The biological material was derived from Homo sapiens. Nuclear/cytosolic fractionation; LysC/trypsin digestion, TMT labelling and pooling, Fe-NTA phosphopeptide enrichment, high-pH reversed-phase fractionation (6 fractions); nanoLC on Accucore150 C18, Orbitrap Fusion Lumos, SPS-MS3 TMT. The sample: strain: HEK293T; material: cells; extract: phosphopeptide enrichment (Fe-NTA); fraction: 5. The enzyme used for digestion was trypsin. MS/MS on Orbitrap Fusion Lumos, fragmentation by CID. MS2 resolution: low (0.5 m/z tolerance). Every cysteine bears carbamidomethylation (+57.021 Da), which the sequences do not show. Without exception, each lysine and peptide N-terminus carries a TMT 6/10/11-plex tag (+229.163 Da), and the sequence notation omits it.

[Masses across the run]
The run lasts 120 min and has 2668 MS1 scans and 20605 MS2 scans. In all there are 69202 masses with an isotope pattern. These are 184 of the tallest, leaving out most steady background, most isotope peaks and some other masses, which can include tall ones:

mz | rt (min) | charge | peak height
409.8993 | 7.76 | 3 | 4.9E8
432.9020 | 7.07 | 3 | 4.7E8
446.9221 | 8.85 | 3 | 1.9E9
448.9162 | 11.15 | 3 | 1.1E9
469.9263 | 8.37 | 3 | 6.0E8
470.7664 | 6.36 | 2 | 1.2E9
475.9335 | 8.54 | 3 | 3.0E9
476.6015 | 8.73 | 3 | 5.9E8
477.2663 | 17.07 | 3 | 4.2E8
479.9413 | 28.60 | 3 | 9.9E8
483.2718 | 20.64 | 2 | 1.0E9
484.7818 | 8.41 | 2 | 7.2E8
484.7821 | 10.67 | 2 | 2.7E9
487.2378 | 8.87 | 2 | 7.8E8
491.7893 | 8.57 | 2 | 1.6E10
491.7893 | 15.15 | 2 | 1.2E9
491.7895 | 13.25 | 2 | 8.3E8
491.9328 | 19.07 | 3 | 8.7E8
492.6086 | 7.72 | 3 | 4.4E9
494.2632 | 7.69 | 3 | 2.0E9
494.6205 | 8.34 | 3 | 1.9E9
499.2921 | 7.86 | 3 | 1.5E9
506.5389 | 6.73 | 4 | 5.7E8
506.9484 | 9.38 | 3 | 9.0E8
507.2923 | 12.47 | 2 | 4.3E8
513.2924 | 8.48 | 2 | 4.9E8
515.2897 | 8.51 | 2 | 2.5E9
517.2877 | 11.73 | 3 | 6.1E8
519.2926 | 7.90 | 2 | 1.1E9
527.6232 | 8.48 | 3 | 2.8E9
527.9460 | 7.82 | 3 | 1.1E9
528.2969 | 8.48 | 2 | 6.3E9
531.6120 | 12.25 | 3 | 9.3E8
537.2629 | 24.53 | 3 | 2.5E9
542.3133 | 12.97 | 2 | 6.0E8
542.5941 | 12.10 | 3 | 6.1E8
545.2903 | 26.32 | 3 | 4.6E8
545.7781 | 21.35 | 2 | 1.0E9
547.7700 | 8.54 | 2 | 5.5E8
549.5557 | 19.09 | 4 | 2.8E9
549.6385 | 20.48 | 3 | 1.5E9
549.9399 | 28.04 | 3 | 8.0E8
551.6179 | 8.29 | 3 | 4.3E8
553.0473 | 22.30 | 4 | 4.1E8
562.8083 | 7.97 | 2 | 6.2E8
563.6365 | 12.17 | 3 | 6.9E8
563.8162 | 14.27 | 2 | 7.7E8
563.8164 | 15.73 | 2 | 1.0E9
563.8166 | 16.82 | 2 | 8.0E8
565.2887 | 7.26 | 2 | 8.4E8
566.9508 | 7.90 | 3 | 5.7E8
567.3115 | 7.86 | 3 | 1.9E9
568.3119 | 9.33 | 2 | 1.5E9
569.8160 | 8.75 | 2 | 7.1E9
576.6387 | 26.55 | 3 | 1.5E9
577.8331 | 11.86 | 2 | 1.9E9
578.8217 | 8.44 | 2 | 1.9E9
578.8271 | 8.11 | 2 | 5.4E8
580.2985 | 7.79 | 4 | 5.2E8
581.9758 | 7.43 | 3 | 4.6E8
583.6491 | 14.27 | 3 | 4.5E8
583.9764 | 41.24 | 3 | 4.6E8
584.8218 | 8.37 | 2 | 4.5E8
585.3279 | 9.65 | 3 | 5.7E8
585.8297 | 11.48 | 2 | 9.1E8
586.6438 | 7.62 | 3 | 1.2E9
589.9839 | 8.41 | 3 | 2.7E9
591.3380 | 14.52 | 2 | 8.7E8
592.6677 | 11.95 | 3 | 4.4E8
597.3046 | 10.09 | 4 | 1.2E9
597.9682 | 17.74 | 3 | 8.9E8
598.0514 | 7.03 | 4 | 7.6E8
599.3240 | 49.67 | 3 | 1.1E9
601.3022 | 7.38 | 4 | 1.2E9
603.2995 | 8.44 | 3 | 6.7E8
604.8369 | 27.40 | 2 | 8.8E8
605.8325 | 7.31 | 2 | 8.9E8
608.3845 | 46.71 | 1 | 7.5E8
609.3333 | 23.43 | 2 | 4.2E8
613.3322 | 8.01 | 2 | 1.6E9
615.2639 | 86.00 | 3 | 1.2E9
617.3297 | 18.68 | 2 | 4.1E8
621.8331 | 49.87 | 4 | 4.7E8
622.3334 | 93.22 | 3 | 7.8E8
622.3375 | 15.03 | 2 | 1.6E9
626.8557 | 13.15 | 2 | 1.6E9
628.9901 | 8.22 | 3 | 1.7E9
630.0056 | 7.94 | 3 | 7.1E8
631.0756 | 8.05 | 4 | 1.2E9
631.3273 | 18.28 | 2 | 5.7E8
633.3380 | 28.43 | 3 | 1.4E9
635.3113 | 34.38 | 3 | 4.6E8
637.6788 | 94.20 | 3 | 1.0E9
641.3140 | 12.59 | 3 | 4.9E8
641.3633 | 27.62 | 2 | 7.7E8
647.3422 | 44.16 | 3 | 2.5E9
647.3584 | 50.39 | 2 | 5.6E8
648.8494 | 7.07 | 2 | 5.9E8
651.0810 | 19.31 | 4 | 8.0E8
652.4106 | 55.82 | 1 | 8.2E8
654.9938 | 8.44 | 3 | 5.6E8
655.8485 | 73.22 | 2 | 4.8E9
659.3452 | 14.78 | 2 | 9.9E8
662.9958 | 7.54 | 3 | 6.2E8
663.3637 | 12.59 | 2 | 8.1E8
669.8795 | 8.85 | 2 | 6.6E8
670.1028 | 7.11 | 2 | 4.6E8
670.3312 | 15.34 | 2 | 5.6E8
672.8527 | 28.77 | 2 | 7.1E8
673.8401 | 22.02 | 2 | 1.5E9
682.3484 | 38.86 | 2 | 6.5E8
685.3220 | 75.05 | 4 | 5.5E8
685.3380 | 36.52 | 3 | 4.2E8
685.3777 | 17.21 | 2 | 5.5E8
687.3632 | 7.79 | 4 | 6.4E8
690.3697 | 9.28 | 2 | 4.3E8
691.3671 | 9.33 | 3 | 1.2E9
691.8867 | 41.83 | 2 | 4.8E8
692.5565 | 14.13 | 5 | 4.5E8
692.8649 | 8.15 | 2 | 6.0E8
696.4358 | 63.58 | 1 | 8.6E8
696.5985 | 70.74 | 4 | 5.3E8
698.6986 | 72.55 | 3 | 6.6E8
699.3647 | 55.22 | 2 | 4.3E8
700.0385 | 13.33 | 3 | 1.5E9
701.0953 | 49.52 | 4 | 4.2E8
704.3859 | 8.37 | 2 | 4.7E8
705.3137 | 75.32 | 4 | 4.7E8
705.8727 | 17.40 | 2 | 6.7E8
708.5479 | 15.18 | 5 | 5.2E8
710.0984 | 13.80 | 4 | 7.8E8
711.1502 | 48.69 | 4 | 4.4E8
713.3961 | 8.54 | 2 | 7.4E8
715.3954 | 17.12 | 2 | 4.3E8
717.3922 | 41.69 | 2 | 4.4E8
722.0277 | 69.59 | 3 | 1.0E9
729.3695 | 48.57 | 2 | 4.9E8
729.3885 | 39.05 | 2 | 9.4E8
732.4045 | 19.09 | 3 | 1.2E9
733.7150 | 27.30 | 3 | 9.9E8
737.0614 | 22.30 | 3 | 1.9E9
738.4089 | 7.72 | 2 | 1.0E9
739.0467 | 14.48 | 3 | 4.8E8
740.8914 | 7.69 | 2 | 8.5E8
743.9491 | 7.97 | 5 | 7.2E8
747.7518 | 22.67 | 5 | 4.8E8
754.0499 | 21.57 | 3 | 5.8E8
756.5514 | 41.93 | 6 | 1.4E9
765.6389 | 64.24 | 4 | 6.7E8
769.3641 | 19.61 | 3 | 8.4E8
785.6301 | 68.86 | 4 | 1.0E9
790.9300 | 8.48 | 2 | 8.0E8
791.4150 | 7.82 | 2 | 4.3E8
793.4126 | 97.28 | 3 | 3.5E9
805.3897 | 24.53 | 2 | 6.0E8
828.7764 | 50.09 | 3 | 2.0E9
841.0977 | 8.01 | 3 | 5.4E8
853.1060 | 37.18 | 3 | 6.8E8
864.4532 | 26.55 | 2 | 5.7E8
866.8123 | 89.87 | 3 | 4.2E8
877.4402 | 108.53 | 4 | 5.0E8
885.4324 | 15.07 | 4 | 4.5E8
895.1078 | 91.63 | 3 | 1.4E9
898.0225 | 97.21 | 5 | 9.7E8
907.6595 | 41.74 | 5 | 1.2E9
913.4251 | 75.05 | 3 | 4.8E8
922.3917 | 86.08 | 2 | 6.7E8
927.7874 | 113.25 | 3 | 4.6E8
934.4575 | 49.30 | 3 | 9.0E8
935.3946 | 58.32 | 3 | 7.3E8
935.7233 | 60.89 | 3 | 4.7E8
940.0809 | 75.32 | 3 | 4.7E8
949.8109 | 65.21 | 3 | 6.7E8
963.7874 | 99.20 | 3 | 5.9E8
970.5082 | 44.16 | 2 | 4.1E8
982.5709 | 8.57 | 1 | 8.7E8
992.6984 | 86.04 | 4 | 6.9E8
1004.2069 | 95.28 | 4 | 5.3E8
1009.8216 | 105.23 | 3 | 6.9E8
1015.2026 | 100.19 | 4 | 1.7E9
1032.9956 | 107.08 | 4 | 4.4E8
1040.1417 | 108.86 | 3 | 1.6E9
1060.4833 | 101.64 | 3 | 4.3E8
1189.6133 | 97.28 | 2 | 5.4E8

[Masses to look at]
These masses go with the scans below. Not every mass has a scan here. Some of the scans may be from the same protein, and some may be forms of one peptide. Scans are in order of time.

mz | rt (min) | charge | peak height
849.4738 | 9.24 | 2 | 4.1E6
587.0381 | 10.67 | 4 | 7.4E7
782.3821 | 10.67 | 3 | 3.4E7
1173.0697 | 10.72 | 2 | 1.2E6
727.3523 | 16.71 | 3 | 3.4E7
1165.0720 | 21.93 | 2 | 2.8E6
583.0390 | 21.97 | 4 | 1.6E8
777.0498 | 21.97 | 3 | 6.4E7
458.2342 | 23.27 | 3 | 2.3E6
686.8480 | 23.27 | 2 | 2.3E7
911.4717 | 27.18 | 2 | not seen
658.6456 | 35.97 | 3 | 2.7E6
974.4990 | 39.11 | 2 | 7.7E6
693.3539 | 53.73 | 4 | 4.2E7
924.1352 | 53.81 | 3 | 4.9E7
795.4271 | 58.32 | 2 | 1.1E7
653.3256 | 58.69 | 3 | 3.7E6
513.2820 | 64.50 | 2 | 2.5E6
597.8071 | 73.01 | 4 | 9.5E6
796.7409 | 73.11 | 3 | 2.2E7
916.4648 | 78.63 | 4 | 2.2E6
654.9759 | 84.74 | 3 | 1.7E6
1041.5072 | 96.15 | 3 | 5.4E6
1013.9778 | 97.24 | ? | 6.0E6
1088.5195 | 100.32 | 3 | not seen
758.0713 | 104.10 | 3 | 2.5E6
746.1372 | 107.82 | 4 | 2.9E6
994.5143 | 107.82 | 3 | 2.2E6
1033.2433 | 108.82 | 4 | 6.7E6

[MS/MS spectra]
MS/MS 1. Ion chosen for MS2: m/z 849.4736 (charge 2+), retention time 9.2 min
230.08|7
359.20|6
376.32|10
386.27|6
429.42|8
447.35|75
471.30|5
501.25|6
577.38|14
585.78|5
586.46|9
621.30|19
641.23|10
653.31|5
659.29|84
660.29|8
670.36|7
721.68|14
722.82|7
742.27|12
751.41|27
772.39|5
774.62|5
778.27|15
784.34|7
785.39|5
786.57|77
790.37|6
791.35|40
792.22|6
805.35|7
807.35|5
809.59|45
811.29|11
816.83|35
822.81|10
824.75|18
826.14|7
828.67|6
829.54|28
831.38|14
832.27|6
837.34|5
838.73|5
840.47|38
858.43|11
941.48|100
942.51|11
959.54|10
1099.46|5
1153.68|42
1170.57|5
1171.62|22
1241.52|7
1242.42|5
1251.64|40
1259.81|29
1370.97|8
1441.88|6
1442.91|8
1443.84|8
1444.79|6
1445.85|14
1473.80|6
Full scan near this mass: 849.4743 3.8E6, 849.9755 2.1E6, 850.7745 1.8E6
Possible identities: {"EAAKT(ph)PDAK": 0.99}
Assignments: y1 = 376.32, y2 = 447.35, y4 = 659.29, y8++ = 670.36, b3 = 501.25, b4 = 858.43, b7 = 1251.64, y2-H2O = 429.42, y5-H3PO4 = 742.27, y7-H3PO4 = 1170.57, y7-H3PO4++ = 585.78, y8-H3PO4++ = 621.30, b5-H3PO4 = 941.48, b5-H3PO4++ = 471.30, b7-H3PO4 = 1153.68, b7-H3PO4++ = 577.38, y4 isotope = 660.29, b5-H3PO4 isotope = 942.51

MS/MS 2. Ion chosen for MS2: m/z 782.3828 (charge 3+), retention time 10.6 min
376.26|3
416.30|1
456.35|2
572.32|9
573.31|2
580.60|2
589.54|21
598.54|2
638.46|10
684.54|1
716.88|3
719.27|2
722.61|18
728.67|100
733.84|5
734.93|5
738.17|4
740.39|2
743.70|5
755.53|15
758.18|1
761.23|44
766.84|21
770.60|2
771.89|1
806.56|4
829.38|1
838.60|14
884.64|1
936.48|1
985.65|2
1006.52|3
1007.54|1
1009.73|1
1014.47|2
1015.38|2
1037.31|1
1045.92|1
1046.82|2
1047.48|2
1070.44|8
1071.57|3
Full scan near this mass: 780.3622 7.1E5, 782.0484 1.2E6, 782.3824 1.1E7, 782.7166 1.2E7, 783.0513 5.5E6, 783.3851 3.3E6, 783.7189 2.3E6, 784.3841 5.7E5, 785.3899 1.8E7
Possible identities: {"SVYATM(ox)GDHENRS(ph)PVK": 0.90}
Assignments: y1 = 376.26, y3 = 572.32, y8++ = 638.46, b8 = 1070.44, y6-H3PO4++ = 456.35, b11-H2O++ = 716.88, b13-H3PO4++ = 838.60, y8-H3PO4++ or y13+++ = 589.54, y3 isotope = 573.31, b8 isotope = 1071.57

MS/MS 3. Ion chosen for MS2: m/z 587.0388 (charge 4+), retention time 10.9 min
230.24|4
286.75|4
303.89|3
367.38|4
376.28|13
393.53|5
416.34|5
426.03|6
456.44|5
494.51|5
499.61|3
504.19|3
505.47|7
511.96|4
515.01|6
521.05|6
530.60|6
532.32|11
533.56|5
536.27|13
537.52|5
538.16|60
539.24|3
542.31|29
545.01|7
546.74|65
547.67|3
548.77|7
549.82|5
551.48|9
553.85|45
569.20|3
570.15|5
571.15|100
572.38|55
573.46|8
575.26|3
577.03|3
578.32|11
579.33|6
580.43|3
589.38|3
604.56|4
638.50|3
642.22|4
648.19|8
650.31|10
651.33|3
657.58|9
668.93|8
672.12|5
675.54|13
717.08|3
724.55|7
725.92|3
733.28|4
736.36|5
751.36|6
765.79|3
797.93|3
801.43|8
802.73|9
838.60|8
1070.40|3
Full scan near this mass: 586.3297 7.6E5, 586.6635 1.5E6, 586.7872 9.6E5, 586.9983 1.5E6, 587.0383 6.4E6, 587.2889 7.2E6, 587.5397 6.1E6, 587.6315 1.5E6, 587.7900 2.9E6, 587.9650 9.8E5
Possible identities: {"SVYATM(ox)GDHENRS(ph)PVK": 0.99}
Assignments: y1 = 376.28, y10++ = 724.55, y11++ = 797.93, y11+++ = 532.32, b2 = 416.34, b4 = 650.31, b5 = 751.36, b8 = 1070.40, b10++ = 668.93, b11++ = 725.92, b15+++ = 657.58, y6-H3PO4++ = 456.44, y8-H3PO4++ = 589.38, y10-H3PO4++ = 675.54, b13-H3PO4++ = 838.60, a3 = 551.48, b4 isotope = 651.33

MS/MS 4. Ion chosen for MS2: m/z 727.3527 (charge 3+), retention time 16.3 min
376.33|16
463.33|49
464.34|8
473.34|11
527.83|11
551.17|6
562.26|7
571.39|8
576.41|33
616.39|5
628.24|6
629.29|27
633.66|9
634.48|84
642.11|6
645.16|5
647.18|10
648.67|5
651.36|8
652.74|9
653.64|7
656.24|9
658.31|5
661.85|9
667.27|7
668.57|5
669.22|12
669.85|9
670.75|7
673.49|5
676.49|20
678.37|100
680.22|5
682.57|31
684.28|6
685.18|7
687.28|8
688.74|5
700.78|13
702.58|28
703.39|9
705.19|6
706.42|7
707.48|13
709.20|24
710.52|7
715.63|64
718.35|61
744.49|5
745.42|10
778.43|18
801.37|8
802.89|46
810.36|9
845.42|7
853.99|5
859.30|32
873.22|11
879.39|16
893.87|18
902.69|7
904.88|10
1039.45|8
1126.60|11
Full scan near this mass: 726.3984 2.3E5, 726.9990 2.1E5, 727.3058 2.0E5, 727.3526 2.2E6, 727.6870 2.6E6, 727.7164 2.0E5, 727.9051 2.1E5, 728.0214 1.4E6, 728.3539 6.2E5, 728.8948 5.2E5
Possible identities: {"PHST(ph)PPQSCTSDLSK": 0.65, "PHS(ph)TPPQSCTSDLSK": 0.30}
Assignments for the leading candidate: y1 = 376.33, y2 = 463.33, y3 = 576.41, y5 = 778.43, y6 = 879.39, y7 = 1039.45, y8 = 1126.60, y10++ = 676.49, b7++ = 527.83, b8++ = 571.39, b9++ = 651.36, b11++ = 745.42, b12++ = 802.89, y4-H2O = 673.49, b8-H2O++ = 562.26, b10-H3PO4++ = 652.74, b13-H3PO4++ = 810.36, b14-H3PO4++ = 853.99, b14-H2O++ = 893.87, a5 = 801.37, b13++ or y13++ = 859.30

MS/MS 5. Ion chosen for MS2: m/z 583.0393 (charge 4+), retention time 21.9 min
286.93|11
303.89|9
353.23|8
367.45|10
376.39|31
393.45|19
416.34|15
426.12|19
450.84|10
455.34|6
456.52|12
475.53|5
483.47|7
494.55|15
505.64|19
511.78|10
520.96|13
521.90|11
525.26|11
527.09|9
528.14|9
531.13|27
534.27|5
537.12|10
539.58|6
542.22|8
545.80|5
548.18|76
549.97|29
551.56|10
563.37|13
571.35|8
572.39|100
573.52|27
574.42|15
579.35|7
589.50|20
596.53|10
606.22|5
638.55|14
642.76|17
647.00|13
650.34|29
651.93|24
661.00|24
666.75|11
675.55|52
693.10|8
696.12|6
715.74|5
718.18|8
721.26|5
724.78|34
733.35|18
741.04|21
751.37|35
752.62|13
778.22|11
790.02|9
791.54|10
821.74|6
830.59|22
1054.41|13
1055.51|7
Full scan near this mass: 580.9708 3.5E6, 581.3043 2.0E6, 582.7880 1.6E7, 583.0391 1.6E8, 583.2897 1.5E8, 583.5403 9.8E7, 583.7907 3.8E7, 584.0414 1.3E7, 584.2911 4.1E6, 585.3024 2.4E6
Relative to scan 3, this peptide measures about 16.00 Da lighter. Recurring here: that scan's b2, b4, b5, y1 and y10++. Shifted by that mass, divided by the ion's charge: scan 3's b8 to 1054.41, b10++ to 661.00, y11++ to 790.02.
Possible identities: {"SVYATMGDHENRS(ph)PVK": 0.99}
Assignments: y1 = 376.39, y2 = 475.53, y3 = 572.39, y3++ = 286.93, y8++ = 638.55, y9++ = 696.12, y10++ = 724.78, y10+++ = 483.47, y11++ = 790.02, b2 = 416.34, b3 = 579.35, b4 = 650.34, b5 = 751.37, b8 = 1054.41, b9++ = 596.53, b10++ = 661.00, y8-H3PO4++ = 589.50, y9-H3PO4++ = 647.00, y10-H3PO4++ = 675.55, y11-H3PO4++ = 741.04, y12-H3PO4++ = 791.54, b5-H2O = 733.35, b13-H3PO4++ = 830.59, b10-H2O++ or b15+++ = 651.93, y3 isotope = 573.52, b8 isotope = 1055.51

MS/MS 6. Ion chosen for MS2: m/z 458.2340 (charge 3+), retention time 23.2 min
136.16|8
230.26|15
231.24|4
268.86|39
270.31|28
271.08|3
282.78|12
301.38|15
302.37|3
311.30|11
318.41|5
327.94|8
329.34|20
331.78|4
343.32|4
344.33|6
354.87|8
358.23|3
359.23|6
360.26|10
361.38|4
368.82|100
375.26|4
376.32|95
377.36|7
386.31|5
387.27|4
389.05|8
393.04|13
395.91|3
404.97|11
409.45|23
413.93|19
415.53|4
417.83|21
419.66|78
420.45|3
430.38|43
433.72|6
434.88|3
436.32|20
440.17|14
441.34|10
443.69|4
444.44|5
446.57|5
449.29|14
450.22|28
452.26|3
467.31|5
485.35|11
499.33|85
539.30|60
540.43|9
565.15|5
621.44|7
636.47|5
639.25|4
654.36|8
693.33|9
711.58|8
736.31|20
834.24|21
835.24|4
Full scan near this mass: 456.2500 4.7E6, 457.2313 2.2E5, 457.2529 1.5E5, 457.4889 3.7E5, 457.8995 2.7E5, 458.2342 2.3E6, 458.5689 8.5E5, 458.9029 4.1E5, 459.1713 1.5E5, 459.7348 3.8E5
Possible identities: {"APS(ph)PGDYK": 0.99}
Assignments: y1 = 376.32, y2 = 539.30, y2++ = 270.31, y3 = 654.36, y3++ = 327.94, y4 = 711.58, y5++ = 404.97, b1 = 301.38, b3 = 565.15, b4++ = 331.78, b5++ = 360.26, b6 = 834.24, b6++ = 417.83, b7++ = 499.33, y1-H2O = 358.23, y1-NH3 = 359.23, b3-H3PO4 = 467.31, b4-H3PO4++ = 282.78, b5-H3PO4 = 621.44, b5-H3PO4++ = 311.30, b6-H3PO4 = 736.31, b6-H3PO4++ = 368.82, b7-H3PO4++ = 450.22, immonium Y = 136.16, y1 isotope = 377.36, y2 isotope = 540.43, b6 isotope = 835.24

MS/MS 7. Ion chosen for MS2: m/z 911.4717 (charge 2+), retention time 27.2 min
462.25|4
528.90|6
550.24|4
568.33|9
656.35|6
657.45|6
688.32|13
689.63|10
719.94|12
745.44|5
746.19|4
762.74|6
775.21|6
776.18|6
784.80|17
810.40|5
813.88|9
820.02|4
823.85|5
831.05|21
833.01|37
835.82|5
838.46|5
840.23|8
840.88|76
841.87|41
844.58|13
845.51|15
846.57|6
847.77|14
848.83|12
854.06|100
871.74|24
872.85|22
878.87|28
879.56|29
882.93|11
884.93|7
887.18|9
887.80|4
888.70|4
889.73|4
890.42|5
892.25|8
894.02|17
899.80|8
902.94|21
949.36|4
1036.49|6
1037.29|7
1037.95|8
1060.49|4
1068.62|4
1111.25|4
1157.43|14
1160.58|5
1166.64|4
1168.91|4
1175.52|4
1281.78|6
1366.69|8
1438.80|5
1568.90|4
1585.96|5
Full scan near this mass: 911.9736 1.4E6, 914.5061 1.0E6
Possible identities: {"AAGARPLTS(ph)PESLSR": 0.75, "AAGARPLT(ph)SPESLSR": 0.10}
Assignments for the leading candidate: y4 = 462.25, y6 = 688.32, y10 = 1166.64, b5 = 656.35, y10-H3PO4 = 1068.62, b9-H3PO4 = 1036.49

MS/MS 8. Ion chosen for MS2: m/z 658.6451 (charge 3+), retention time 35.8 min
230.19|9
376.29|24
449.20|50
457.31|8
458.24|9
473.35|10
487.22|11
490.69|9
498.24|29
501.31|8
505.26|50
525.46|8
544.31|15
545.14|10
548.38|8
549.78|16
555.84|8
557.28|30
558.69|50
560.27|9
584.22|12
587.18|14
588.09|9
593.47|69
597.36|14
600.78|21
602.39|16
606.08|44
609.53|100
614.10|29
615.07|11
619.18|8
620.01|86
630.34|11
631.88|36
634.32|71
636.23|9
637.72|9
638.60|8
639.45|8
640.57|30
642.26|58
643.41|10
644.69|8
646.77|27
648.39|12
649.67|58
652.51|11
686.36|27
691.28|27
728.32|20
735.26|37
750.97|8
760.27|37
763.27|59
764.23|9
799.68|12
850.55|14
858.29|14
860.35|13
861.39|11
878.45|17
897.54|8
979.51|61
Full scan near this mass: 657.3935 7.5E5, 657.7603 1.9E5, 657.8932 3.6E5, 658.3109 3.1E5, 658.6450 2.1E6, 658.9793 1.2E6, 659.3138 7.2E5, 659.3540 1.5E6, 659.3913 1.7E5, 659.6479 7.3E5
Possible identities: {"SLAFDSEHS(ph)ADEK": 0.99}
Assignments: y1 = 376.29, y2 = 505.26, y3 = 620.01, y4 = 691.28, y5 = 858.29, y6++ = 498.24, y8++ = 606.08, b3 = 501.31, b4 = 648.39, b5 = 763.27, b6 = 850.55, b7 = 979.51, b8++ = 558.69, b9++ = 642.26, b11++ = 735.26, b12++ = 799.68, y2-H2O = 487.22, y5-H3PO4 = 760.27, y6-H3PO4 = 897.54, y6-H3PO4++ = 449.20, y8-H3PO4++ = 557.28, b4-H2O = 630.34, b8-H2O++ = 549.78, b9-H3PO4++ = 593.47, b11-H3PO4++ = 686.36, b12-H3PO4++ = 750.97, a3 = 473.35, b5 isotope = 764.23

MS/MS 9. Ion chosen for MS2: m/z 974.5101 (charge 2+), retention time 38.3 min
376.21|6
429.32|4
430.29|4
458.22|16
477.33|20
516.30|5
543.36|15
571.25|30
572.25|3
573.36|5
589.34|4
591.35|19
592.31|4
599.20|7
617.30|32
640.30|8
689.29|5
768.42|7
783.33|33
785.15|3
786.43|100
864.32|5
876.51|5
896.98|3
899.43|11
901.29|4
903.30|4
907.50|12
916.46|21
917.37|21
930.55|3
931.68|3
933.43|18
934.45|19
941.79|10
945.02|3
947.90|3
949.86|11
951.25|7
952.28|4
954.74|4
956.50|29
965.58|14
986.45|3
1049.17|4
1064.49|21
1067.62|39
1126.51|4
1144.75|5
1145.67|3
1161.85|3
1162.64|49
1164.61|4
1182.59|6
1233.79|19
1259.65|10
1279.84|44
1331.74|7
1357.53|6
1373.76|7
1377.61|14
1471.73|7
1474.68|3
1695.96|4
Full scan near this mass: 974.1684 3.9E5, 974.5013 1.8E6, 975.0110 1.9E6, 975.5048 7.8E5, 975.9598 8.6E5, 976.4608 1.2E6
Possible identities: {"AQSTPS(ph)PALPPDTK": 0.99}
Assignments: y1 = 376.21, y2 = 477.33, y3 = 592.31, y4 = 689.29, y5 = 786.43, y6 = 899.43, y8 = 1067.62, y10 = 1331.74, b2 = 429.32, b3 = 516.30, b4 = 617.30, b9 = 1162.64, b10 = 1259.65, b12 = 1471.73, y5-H2O = 768.42, y10-H3PO4 = 1233.79, b4-H2O = 599.20, b6-H3PO4 = 783.33, b6-NH3 = 864.32, b9-H3PO4 = 1064.49, b12-H3PO4 = 1373.76, b13-H3PO4 = 1474.68, a4 = 589.34, parent-H2O++ = 965.58

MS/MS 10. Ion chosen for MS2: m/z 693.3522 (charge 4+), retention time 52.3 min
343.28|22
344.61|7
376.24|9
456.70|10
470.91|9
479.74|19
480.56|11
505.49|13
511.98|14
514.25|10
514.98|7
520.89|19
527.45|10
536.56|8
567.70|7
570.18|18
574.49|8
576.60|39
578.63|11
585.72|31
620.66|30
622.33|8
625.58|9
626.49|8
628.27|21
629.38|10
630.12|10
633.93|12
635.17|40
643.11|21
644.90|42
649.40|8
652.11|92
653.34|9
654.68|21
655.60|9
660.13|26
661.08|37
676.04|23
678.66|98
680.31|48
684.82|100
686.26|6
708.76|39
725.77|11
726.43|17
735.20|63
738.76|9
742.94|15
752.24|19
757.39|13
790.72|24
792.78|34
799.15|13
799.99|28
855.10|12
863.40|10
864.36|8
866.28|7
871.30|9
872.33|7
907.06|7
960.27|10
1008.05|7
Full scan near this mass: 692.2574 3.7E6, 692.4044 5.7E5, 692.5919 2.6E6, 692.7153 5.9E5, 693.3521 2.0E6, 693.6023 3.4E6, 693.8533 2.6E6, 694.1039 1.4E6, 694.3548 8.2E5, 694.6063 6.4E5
Possible identities: {"IPSTENSSQEISVEERT(ph)PTK": 0.60, "IPSTENSSQEISVEERTPT(ph)K": 0.25, "IPSTENSSQEIS(ph)VEERTPTK": 0.05}
Assignments for the leading candidate: y1 = 376.24, y3 = 574.49, y6++ = 520.89, y8++ = 635.17, y9++ = 678.66, y10++ = 735.20, y12++ = 863.40, y13++ = 907.06, b1 = 343.28, b3 = 527.45, b5 = 757.39, b6 = 871.30, b10++ = 652.11, b11++ = 708.76, b12++ = 752.24, b14++ = 866.28, y7-H3PO4++ = 536.56, y10-H3PO4++ = 686.26

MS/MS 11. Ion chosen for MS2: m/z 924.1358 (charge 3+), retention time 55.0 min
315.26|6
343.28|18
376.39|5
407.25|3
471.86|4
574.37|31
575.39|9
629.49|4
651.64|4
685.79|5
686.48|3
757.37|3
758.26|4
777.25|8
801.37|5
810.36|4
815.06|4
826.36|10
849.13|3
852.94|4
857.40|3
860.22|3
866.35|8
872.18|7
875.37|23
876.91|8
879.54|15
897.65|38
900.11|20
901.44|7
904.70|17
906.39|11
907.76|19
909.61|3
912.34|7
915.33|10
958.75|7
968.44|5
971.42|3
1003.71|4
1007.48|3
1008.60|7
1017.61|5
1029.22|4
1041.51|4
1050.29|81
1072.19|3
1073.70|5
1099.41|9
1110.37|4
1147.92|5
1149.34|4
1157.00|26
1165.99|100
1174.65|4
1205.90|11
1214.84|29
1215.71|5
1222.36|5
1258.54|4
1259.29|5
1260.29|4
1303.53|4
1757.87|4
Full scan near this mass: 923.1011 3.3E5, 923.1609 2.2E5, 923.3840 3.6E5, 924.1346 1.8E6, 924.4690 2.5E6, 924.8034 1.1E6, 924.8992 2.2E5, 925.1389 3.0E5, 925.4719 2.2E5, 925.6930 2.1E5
Possible identities: {"IPSTENSSQEISVEERT(ph)PTK": 0.98}
Assignments: y1 = 376.39, y3 = 574.37, y15++ = 1007.48, y16++ = 1072.19, y18++ = 1165.99, y19++ = 1214.84, b1 = 343.28, b5 = 757.37, b13++ = 801.37, b14++ = 866.35, b16++ = 1008.60, b17++ = 1099.41, y5-H3PO4++ = 407.25, y6-H3PO4++ = 471.86, y9-H3PO4++ = 629.49, y14-H3PO4++ = 901.44, y17-H3PO4++ = 1073.70, y18-H2O++ = 1157.00, b17-H3PO4++ = 1050.29, b19-H3PO4++ = 1149.34, a1 = 315.26, y19-H2O++ or y19-NH3++ = 1205.90, y3 isotope = 575.39

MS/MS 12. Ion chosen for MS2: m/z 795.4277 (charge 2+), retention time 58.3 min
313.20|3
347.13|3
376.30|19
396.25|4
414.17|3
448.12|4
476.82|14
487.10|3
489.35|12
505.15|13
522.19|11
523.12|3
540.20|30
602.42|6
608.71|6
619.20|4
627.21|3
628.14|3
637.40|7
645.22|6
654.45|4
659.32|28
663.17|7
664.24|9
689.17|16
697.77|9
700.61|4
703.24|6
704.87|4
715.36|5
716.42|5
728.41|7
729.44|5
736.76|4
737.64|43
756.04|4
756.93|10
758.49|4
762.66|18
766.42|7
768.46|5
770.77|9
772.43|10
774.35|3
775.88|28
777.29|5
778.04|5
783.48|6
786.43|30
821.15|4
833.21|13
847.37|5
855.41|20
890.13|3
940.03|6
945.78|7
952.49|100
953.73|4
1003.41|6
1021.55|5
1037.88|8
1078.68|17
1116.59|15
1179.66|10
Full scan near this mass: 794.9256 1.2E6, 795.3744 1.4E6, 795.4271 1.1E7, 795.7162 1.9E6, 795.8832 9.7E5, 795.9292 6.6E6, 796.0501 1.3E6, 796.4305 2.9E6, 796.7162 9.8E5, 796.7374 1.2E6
Possible identities: {"FCINS(ph)VALK": 0.99}
Assignments: y1 = 376.30, y2 = 489.35, y4 = 659.32, y5-H3PO4 = 728.41, b5-H3PO4 = 833.21, b7-H3PO4 = 1003.41, b8-H3PO4 = 1116.59, parent-H2O++ = 786.43

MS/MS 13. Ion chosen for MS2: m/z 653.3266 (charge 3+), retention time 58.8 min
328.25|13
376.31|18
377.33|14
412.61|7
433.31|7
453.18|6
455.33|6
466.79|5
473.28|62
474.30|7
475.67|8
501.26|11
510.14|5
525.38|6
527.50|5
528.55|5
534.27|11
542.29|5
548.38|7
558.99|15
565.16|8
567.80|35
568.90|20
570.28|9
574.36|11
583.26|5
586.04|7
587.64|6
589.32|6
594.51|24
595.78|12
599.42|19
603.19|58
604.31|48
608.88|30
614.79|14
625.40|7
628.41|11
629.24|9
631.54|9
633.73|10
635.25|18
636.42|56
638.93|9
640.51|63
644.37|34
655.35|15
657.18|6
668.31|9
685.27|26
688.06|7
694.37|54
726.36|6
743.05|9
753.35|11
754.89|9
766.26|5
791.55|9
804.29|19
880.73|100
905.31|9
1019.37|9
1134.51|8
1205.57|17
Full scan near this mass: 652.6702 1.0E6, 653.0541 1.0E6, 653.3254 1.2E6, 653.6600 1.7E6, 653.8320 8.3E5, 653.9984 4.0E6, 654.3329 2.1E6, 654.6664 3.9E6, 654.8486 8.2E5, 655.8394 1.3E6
Possible identities: {"PQSDFTNDALS(ph)PK": 0.99}
Assignments: y1 = 376.31, y2 = 473.28, y4 = 753.35, y5++ = 412.61, y7++ = 527.50, b4 = 657.18, b5 = 804.29, b6 = 905.31, b6++ = 453.18, b7 = 1019.37, b7++ = 510.14, b8 = 1134.51, b8++ = 567.80, b9 = 1205.57, b9++ = 603.19, y4-H3PO4 = 655.35, y4-H3PO4++ = 328.25, y5-H3PO4 = 726.36, b7-H2O++ = 501.26, b8-H2O++ = 558.99, b9-H2O++ = 594.51, b11-H3PO4++ = 694.37, b12-H3PO4++ = 743.05, y2 isotope = 474.30

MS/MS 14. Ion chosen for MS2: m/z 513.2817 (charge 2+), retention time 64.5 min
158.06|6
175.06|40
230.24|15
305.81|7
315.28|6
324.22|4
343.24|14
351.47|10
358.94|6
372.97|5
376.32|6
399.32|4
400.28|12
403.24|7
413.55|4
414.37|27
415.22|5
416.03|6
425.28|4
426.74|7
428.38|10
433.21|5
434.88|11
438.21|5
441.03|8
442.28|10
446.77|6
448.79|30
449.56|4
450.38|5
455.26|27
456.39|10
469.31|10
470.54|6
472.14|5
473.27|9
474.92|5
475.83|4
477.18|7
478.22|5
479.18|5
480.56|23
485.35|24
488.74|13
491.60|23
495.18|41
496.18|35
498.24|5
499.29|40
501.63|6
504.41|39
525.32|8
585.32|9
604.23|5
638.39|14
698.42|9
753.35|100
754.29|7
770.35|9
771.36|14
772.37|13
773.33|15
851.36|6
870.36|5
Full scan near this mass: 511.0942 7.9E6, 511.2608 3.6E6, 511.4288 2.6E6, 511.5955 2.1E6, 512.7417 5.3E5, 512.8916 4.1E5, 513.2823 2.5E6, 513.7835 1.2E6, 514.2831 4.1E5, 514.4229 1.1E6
Possible identities: no reliable match

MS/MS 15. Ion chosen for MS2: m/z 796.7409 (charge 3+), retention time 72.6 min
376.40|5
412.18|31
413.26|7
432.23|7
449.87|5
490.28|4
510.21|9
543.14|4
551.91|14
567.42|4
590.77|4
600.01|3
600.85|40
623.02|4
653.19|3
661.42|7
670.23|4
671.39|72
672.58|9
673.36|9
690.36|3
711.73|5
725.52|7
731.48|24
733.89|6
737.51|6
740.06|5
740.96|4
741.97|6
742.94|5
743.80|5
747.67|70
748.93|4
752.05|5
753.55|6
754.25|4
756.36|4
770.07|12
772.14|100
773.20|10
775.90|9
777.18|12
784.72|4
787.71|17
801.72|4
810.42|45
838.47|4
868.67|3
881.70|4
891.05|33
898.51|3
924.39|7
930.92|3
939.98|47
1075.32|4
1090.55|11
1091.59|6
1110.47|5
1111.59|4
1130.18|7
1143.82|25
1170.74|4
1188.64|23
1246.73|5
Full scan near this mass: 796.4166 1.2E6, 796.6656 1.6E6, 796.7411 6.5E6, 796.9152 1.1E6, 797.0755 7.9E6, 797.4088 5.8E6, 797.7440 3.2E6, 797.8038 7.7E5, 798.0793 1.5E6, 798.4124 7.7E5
Possible identities: {"LS(ph)PPVASGGIPHQS(ph)PPTK": 0.85, "LSPPVAS(ph)GGIPHQS(ph)PPTK": 0.15}
Assignments for the leading candidate: y1 = 376.40, y4 = 671.39, y5 = 838.47, y8++ = 600.85, y16++ = 939.98, b2 = 510.21, b10 = 1188.64, b13++ = 775.90, y8-H3PO4++ = 551.91, b2-H3PO4 = 412.18, b10-H3PO4 = 1090.55, b14-H3PO4++ = 810.42, y16-H3PO4++ or y15++ = 891.05, b2-H3PO4 isotope = 413.26, y4 isotope = 672.58, b10-H3PO4 isotope = 1091.59

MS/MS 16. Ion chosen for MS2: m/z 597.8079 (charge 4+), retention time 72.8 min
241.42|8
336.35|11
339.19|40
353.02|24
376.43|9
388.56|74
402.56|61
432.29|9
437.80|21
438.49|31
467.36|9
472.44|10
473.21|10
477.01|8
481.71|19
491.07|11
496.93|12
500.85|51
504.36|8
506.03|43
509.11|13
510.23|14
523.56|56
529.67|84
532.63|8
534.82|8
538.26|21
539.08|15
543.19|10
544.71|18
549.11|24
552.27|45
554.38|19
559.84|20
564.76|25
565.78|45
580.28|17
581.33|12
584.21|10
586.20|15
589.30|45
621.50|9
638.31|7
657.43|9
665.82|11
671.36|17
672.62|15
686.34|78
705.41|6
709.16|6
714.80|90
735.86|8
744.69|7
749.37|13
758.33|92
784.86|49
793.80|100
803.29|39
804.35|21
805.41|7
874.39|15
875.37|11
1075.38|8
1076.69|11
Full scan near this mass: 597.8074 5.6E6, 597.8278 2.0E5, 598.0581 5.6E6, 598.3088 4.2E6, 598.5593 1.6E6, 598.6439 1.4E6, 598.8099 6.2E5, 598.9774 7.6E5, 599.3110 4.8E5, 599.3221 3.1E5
The same neutral mass as scan 15, at another charge and at about the same time. The peaks in common include scan 15's b2, y1 and y4.
Possible identities: {"LS(ph)PPVASGGIPHQS(ph)PPTK": 0.90, "LS(ph)PPVAS(ph)GGIPHQSPPTK": 0.10}
Assignments for the leading candidate: y1 = 376.43, y4 = 671.36, y4++ = 336.35, y9++ = 657.43, y11++ = 714.80, y12++ = 758.33, y12+++ = 506.03, y13++ = 793.80, b2 = 510.23, b5 = 803.29, b6 = 874.39, b9 = 1075.38, b9++ = 538.26, y12-H3PO4++ = 709.16, y13-H3PO4++ = 744.69, b3-H2O = 589.30, y7++ or y8-H3PO4++ = 552.27, y10++ or b4-H2O = 686.34, b5 isotope = 804.35

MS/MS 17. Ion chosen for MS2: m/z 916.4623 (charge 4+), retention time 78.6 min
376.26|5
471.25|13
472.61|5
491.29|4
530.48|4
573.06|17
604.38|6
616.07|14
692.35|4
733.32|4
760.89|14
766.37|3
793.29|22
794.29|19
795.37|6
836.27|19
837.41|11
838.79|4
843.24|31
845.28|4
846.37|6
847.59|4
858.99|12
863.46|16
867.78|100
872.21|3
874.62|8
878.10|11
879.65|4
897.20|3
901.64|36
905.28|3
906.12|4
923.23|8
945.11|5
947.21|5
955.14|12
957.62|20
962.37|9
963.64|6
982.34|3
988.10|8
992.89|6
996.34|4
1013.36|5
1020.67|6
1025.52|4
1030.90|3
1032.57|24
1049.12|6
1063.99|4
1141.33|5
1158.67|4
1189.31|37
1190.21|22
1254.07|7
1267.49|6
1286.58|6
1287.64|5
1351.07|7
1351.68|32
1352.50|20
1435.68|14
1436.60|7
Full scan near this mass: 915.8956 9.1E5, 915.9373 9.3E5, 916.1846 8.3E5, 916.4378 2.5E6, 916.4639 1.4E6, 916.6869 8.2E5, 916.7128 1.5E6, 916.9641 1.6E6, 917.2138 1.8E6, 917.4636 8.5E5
Possible identities: {"AST(ph)PQPAPAGVPALASQHPPEEEVHYHLPVAR": 0.60, "AS(ph)TPQPAPAGVPALASQHPPEEEVHYHLPVAR": 0.30}
Assignments for the leading candidate: y6 = 692.35, y20+++ = 760.89, y21++ = 1189.31, y25++ = 1351.68, y27++ = 1435.68, b7 = 962.37, b3-H3PO4 = 471.25, b18-H3PO4++ = 947.21, y21+++ or b6-H3PO4 = 793.29, b16++ or a6 = 863.46, b9-H3PO4 or y29+++ = 1032.57

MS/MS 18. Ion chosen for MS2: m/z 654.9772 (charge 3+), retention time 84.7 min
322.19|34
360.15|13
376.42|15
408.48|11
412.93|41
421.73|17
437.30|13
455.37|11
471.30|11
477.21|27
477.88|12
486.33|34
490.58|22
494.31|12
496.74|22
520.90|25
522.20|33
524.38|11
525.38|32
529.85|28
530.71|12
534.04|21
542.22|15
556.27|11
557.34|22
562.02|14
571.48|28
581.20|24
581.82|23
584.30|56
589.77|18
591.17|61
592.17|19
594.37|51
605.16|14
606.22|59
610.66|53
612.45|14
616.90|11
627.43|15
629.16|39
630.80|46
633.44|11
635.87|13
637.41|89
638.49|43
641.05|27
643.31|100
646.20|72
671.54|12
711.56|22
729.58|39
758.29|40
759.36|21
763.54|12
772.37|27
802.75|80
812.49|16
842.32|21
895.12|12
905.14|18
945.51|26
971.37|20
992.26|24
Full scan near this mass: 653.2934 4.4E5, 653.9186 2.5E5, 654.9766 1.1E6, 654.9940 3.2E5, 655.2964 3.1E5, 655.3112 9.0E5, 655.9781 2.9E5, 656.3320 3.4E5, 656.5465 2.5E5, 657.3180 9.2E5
Possible identities: {"QNVGTLESFS(ph)PGDFR": 0.95}
Assignments: y2 = 322.19, y3 = 437.30, y4 = 494.31, y5 = 591.17, y6 = 758.29, y8 = 992.26, y8++ = 496.74, b3 = 571.48, b5 = 729.58, b7++ = 486.33, b8++ = 529.85, b14++ = 895.12, b9-H2O++ = 594.37, b13-H3PO4++ = 772.37, y5 isotope = 592.17, y6 isotope = 759.36

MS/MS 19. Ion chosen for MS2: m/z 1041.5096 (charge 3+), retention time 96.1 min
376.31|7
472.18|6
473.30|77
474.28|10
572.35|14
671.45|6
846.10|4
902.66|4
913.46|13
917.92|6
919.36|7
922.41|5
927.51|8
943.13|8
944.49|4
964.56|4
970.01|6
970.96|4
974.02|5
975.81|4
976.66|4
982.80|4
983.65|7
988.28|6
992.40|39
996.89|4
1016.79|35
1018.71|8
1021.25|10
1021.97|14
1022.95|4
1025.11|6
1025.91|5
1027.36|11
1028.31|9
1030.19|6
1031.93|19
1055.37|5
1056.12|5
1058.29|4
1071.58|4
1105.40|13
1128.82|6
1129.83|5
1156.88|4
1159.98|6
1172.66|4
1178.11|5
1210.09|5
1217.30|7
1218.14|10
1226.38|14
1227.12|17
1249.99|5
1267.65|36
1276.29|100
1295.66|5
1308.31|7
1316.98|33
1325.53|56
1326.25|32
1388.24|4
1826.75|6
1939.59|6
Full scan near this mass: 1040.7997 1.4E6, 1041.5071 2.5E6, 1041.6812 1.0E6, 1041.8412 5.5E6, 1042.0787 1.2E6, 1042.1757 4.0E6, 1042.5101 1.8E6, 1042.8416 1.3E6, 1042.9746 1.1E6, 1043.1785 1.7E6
Possible identities: {"GPELDSVMNS(ph)ENDELNGVNQVVPK": 0.85}
Assignments: y1 = 376.31, y2 = 473.30, y3 = 572.35, y4 = 671.45, y6 = 913.46, y15++ = 975.81, b7 = 927.51, b9 = 1172.66, b14 = 1826.75, b16++ = 1027.36, b17++ = 1056.12, b18++ = 1105.40, b20++ = 1226.38, b21++ = 1276.29, b22++ = 1325.53, y2 isotope = 474.28

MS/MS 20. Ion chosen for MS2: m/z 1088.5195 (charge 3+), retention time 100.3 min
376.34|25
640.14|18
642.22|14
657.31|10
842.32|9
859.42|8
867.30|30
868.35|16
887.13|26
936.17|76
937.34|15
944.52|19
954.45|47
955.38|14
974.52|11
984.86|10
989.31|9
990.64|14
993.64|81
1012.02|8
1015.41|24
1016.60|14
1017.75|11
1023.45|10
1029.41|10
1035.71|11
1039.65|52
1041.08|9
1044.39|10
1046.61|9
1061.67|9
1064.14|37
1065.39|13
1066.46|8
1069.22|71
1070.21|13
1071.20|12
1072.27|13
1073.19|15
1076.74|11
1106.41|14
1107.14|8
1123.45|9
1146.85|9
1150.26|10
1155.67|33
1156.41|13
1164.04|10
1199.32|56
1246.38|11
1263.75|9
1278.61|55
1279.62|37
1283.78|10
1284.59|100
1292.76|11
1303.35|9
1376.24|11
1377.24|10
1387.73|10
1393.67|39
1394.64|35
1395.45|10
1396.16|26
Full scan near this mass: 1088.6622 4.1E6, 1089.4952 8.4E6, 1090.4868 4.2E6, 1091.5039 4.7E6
Possible identities: {"FTNFQSPNIDPTEENDLDDSLS(ph)VK": 0.90, "FTNFQSPNIDPTEENDLDDS(ph)LSVK": 0.10}
Assignments for the leading candidate: y1 = 376.34, y3 = 642.22, y5 = 842.32, y14++ = 936.17, y15++ = 993.64, y17++ = 1107.14, y18++ = 1155.67, y19++ = 1199.32, b5 = 867.30, b6 = 954.45, b9 = 1278.61, b16++ = 1039.65, y6-H3PO4 = 859.42, y7-H3PO4 = 974.52, y15-H3PO4++ = 944.52, y16-H2O++ = 1041.08, y19-H3PO4++ = 1150.26, y14-H3PO4++ or y13++ = 887.13, b10 or y22++ = 1393.67, b5 isotope = 868.35, b6 isotope = 955.38, b9 isotope = 1279.62

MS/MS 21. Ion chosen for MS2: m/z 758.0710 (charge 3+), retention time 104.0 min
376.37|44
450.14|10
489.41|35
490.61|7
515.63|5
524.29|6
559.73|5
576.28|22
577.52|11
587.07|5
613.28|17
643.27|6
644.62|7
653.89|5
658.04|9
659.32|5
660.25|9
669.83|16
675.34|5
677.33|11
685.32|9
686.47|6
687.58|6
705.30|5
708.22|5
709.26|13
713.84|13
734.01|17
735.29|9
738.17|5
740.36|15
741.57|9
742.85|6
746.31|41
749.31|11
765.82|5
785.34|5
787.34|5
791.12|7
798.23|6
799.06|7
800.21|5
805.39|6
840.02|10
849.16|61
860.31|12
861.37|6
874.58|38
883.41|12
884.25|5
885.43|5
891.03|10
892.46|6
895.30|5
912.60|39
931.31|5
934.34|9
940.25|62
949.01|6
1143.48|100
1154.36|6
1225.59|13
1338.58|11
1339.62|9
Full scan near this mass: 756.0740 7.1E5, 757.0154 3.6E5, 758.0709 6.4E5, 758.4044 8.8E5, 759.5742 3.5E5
Possible identities: {"ALS(ph)PLS(ph)PVAIEQTSLK": 0.99}
Assignments: y1 = 376.37, y2 = 489.41, y3 = 576.28, y4 = 677.33, y5 = 805.39, y6 = 934.34, y7++ = 524.29, y8++ = 559.73, y10++ = 658.04, b8 = 1154.36, b9 = 1225.59, b9++ = 613.28, b10 = 1338.58, b10++ = 669.83, b13++ = 849.16, b14++ = 892.46, b15++ = 949.01, y4-H2O = 659.32, b6-H3PO4 = 860.31, b11-H3PO4++ = 685.32, b13-H2O++ = 840.02, b14-H2O++ = 883.41, b4-H2O or y4-NH3 = 660.25, b12-H3PO4++ or y12-H3PO4++ = 749.31, b15-H2O++ or b6-H2O = 940.25, y2 isotope = 490.61, b6-H3PO4 isotope = 861.37, b10 isotope = 1339.62

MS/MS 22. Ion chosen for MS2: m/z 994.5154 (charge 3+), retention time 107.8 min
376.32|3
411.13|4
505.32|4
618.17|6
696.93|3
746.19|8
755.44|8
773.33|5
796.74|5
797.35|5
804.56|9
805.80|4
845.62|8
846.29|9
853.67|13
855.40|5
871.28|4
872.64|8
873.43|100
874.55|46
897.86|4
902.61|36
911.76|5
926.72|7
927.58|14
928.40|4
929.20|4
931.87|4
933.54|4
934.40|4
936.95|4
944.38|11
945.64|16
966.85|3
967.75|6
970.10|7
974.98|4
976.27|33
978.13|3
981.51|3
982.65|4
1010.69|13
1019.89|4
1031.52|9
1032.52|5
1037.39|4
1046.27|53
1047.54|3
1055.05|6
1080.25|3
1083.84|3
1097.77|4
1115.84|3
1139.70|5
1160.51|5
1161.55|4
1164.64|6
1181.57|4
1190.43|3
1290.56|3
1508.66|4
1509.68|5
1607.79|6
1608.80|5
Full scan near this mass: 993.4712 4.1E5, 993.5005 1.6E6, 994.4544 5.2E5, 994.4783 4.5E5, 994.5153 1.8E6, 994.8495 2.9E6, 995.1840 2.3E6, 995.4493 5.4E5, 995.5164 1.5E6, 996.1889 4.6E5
Possible identities: {"T(ph)PPS(ph)VGPPSVTVVTLESAPSALEK": 0.98}
Assignments: y1 = 376.32, y2 = 505.32, y6 = 873.43, y7 = 944.38, y8 = 1031.52, y9 = 1160.51, b1 = 411.13, b5 = 871.28, b12 = 1508.66, b13 = 1607.79, b13++ = 804.56, b16++ = 976.27, b5-H3PO4 = 773.33, b10-H2O = 1290.56, b13-H3PO4 = 1509.68, b15-H2O++ = 902.61, b17-H2O++ = 1010.69, b18-H2O++ = 1046.27, b12-H2O++ or b12-NH3++ = 746.19, b14-H2O++ or b14-NH3++ = 846.29, y6 isotope = 874.55, y8 isotope = 1032.52, y9 isotope = 1161.55, b13 isotope = 1608.80

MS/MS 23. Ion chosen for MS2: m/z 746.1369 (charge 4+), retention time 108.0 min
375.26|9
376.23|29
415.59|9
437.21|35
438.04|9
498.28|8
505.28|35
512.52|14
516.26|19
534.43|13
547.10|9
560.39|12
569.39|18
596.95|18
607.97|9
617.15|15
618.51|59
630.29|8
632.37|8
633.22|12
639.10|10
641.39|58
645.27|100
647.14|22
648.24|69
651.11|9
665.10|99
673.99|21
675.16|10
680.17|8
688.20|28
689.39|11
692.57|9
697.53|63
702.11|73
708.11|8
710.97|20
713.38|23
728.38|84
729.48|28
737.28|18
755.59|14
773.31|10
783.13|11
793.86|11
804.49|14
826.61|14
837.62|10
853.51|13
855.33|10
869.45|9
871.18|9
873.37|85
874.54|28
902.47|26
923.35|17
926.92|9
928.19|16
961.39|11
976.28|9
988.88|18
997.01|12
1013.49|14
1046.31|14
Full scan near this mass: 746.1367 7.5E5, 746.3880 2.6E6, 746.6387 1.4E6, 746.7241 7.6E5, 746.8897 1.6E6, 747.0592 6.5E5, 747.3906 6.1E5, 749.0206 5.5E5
Same neutral mass as scan 22, in a different charge state and at about the same time. Shared peaks include that scan's b5, b13++, b16++, y1, y2 and y6.
Possible identities: {"T(ph)PPS(ph)VGPPSVTVVTLESAPSALEK": 0.85, "T(ph)PPSVGPPS(ph)VTVVTLESAPSALEK": 0.05}
Assignments for the leading candidate: y1 = 376.23, y2 = 505.28, y3 = 618.51, y6 = 873.37, y6++ = 437.21, y14++ = 837.62, b5 = 871.18, b13++ = 804.49, b16++ = 976.28, b5-H3PO4 = 773.31, b16-H3PO4++ = 926.92, y6 isotope = 874.54

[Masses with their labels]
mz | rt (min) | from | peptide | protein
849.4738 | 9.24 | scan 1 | EAAKT(ph)PDAK | SPEN
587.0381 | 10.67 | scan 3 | SVYATM(ox)GDHENRS(ph)PVK | SPEN
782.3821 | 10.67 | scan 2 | SVYATM(ox)GDHENRS(ph)PVK | SPEN
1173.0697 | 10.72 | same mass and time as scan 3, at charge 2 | SVYATM(ox)GDHENRS(ph)PVK | SPEN
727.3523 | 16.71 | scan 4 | PHST(ph)PPQSCTSDLSK (site uncertain) | SPEN
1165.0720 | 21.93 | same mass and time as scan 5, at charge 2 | SVYATMGDHENRS(ph)PVK | SPEN
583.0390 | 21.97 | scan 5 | SVYATMGDHENRS(ph)PVK | SPEN
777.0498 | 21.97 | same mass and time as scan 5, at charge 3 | SVYATMGDHENRS(ph)PVK | SPEN
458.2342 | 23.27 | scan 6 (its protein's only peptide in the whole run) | APS(ph)PGDYK | MLLT6 (rests on one peptide)
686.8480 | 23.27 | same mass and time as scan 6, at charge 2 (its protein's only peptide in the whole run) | APS(ph)PGDYK | MLLT6 (rests on one peptide)
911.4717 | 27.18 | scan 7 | AAGARPLTS(ph)PESLSR (site uncertain) | BAG6
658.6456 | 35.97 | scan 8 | SLAFDSEHS(ph)ADEK | NSD1
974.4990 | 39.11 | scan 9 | AQSTPS(ph)PALPPDTK | SPEN
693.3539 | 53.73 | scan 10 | IPSTENSSQEISVEERT(ph)PTK (site uncertain) | SPEN
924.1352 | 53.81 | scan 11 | IPSTENSSQEISVEERT(ph)PTK | SPEN
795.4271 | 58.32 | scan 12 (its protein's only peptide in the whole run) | FCINS(ph)VALK | MSRB2 (rests on one peptide)
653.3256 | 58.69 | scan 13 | PQSDFTNDALS(ph)PK | NSD1
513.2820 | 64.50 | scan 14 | no label | -
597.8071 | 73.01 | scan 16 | LS(ph)PPVASGGIPHQS(ph)PPTK (site uncertain) | SPEN
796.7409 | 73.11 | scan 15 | LS(ph)PPVASGGIPHQS(ph)PPTK (site uncertain) | SPEN
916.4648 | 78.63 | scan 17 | AST(ph)PQPAPAGVPALASQHPPEEEVHYHLPVAR (site uncertain) | SPEN
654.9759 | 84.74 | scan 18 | QNVGTLESFS(ph)PGDFR | AFTPH
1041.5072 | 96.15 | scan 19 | GPELDSVMNS(ph)ENDELNGVNQVVPK | NSD1
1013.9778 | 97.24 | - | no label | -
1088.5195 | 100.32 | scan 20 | FTNFQSPNIDPTEENDLDDSLS(ph)VK (site uncertain) | AFTPH
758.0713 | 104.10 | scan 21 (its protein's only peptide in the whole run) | ALS(ph)PLS(ph)PVAIEQTSLK | ZNF521 (rests on one peptide)
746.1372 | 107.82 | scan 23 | T(ph)PPS(ph)VGPPSVTVVTLESAPSALEK (site uncertain) | SPEN
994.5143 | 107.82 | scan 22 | T(ph)PPS(ph)VGPPSVTVVTLESAPSALEK | SPEN
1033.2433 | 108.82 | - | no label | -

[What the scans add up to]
- Scans 1, 2, 3, 4, 5, 9, 10, 11, 15, 16, 17, 22 and 23: 8 peptides of Msx2-interacting protein (SPEN, Q96T58). These scans cover residues 1633-1656, 1906-1921, 2390-2424, 2480-2497, 2510-2523, 3137-3168 and 3232-3240 of its 3664 residues.
- Scans 8, 13 and 19: 3 peptides of Histone-lysine N-methyltransferase, H3 lysine-36 specific (NSD1, Q96L73). These scans cover residues 478-490, 742-754 and 1134-1157 of its 2696 residues.
- Scans 18 and 20: 2 peptides of Aftiphilin (AFTPH, Q6ULP2). These scans cover residues 142-156 and 390-413 of its 936 residues.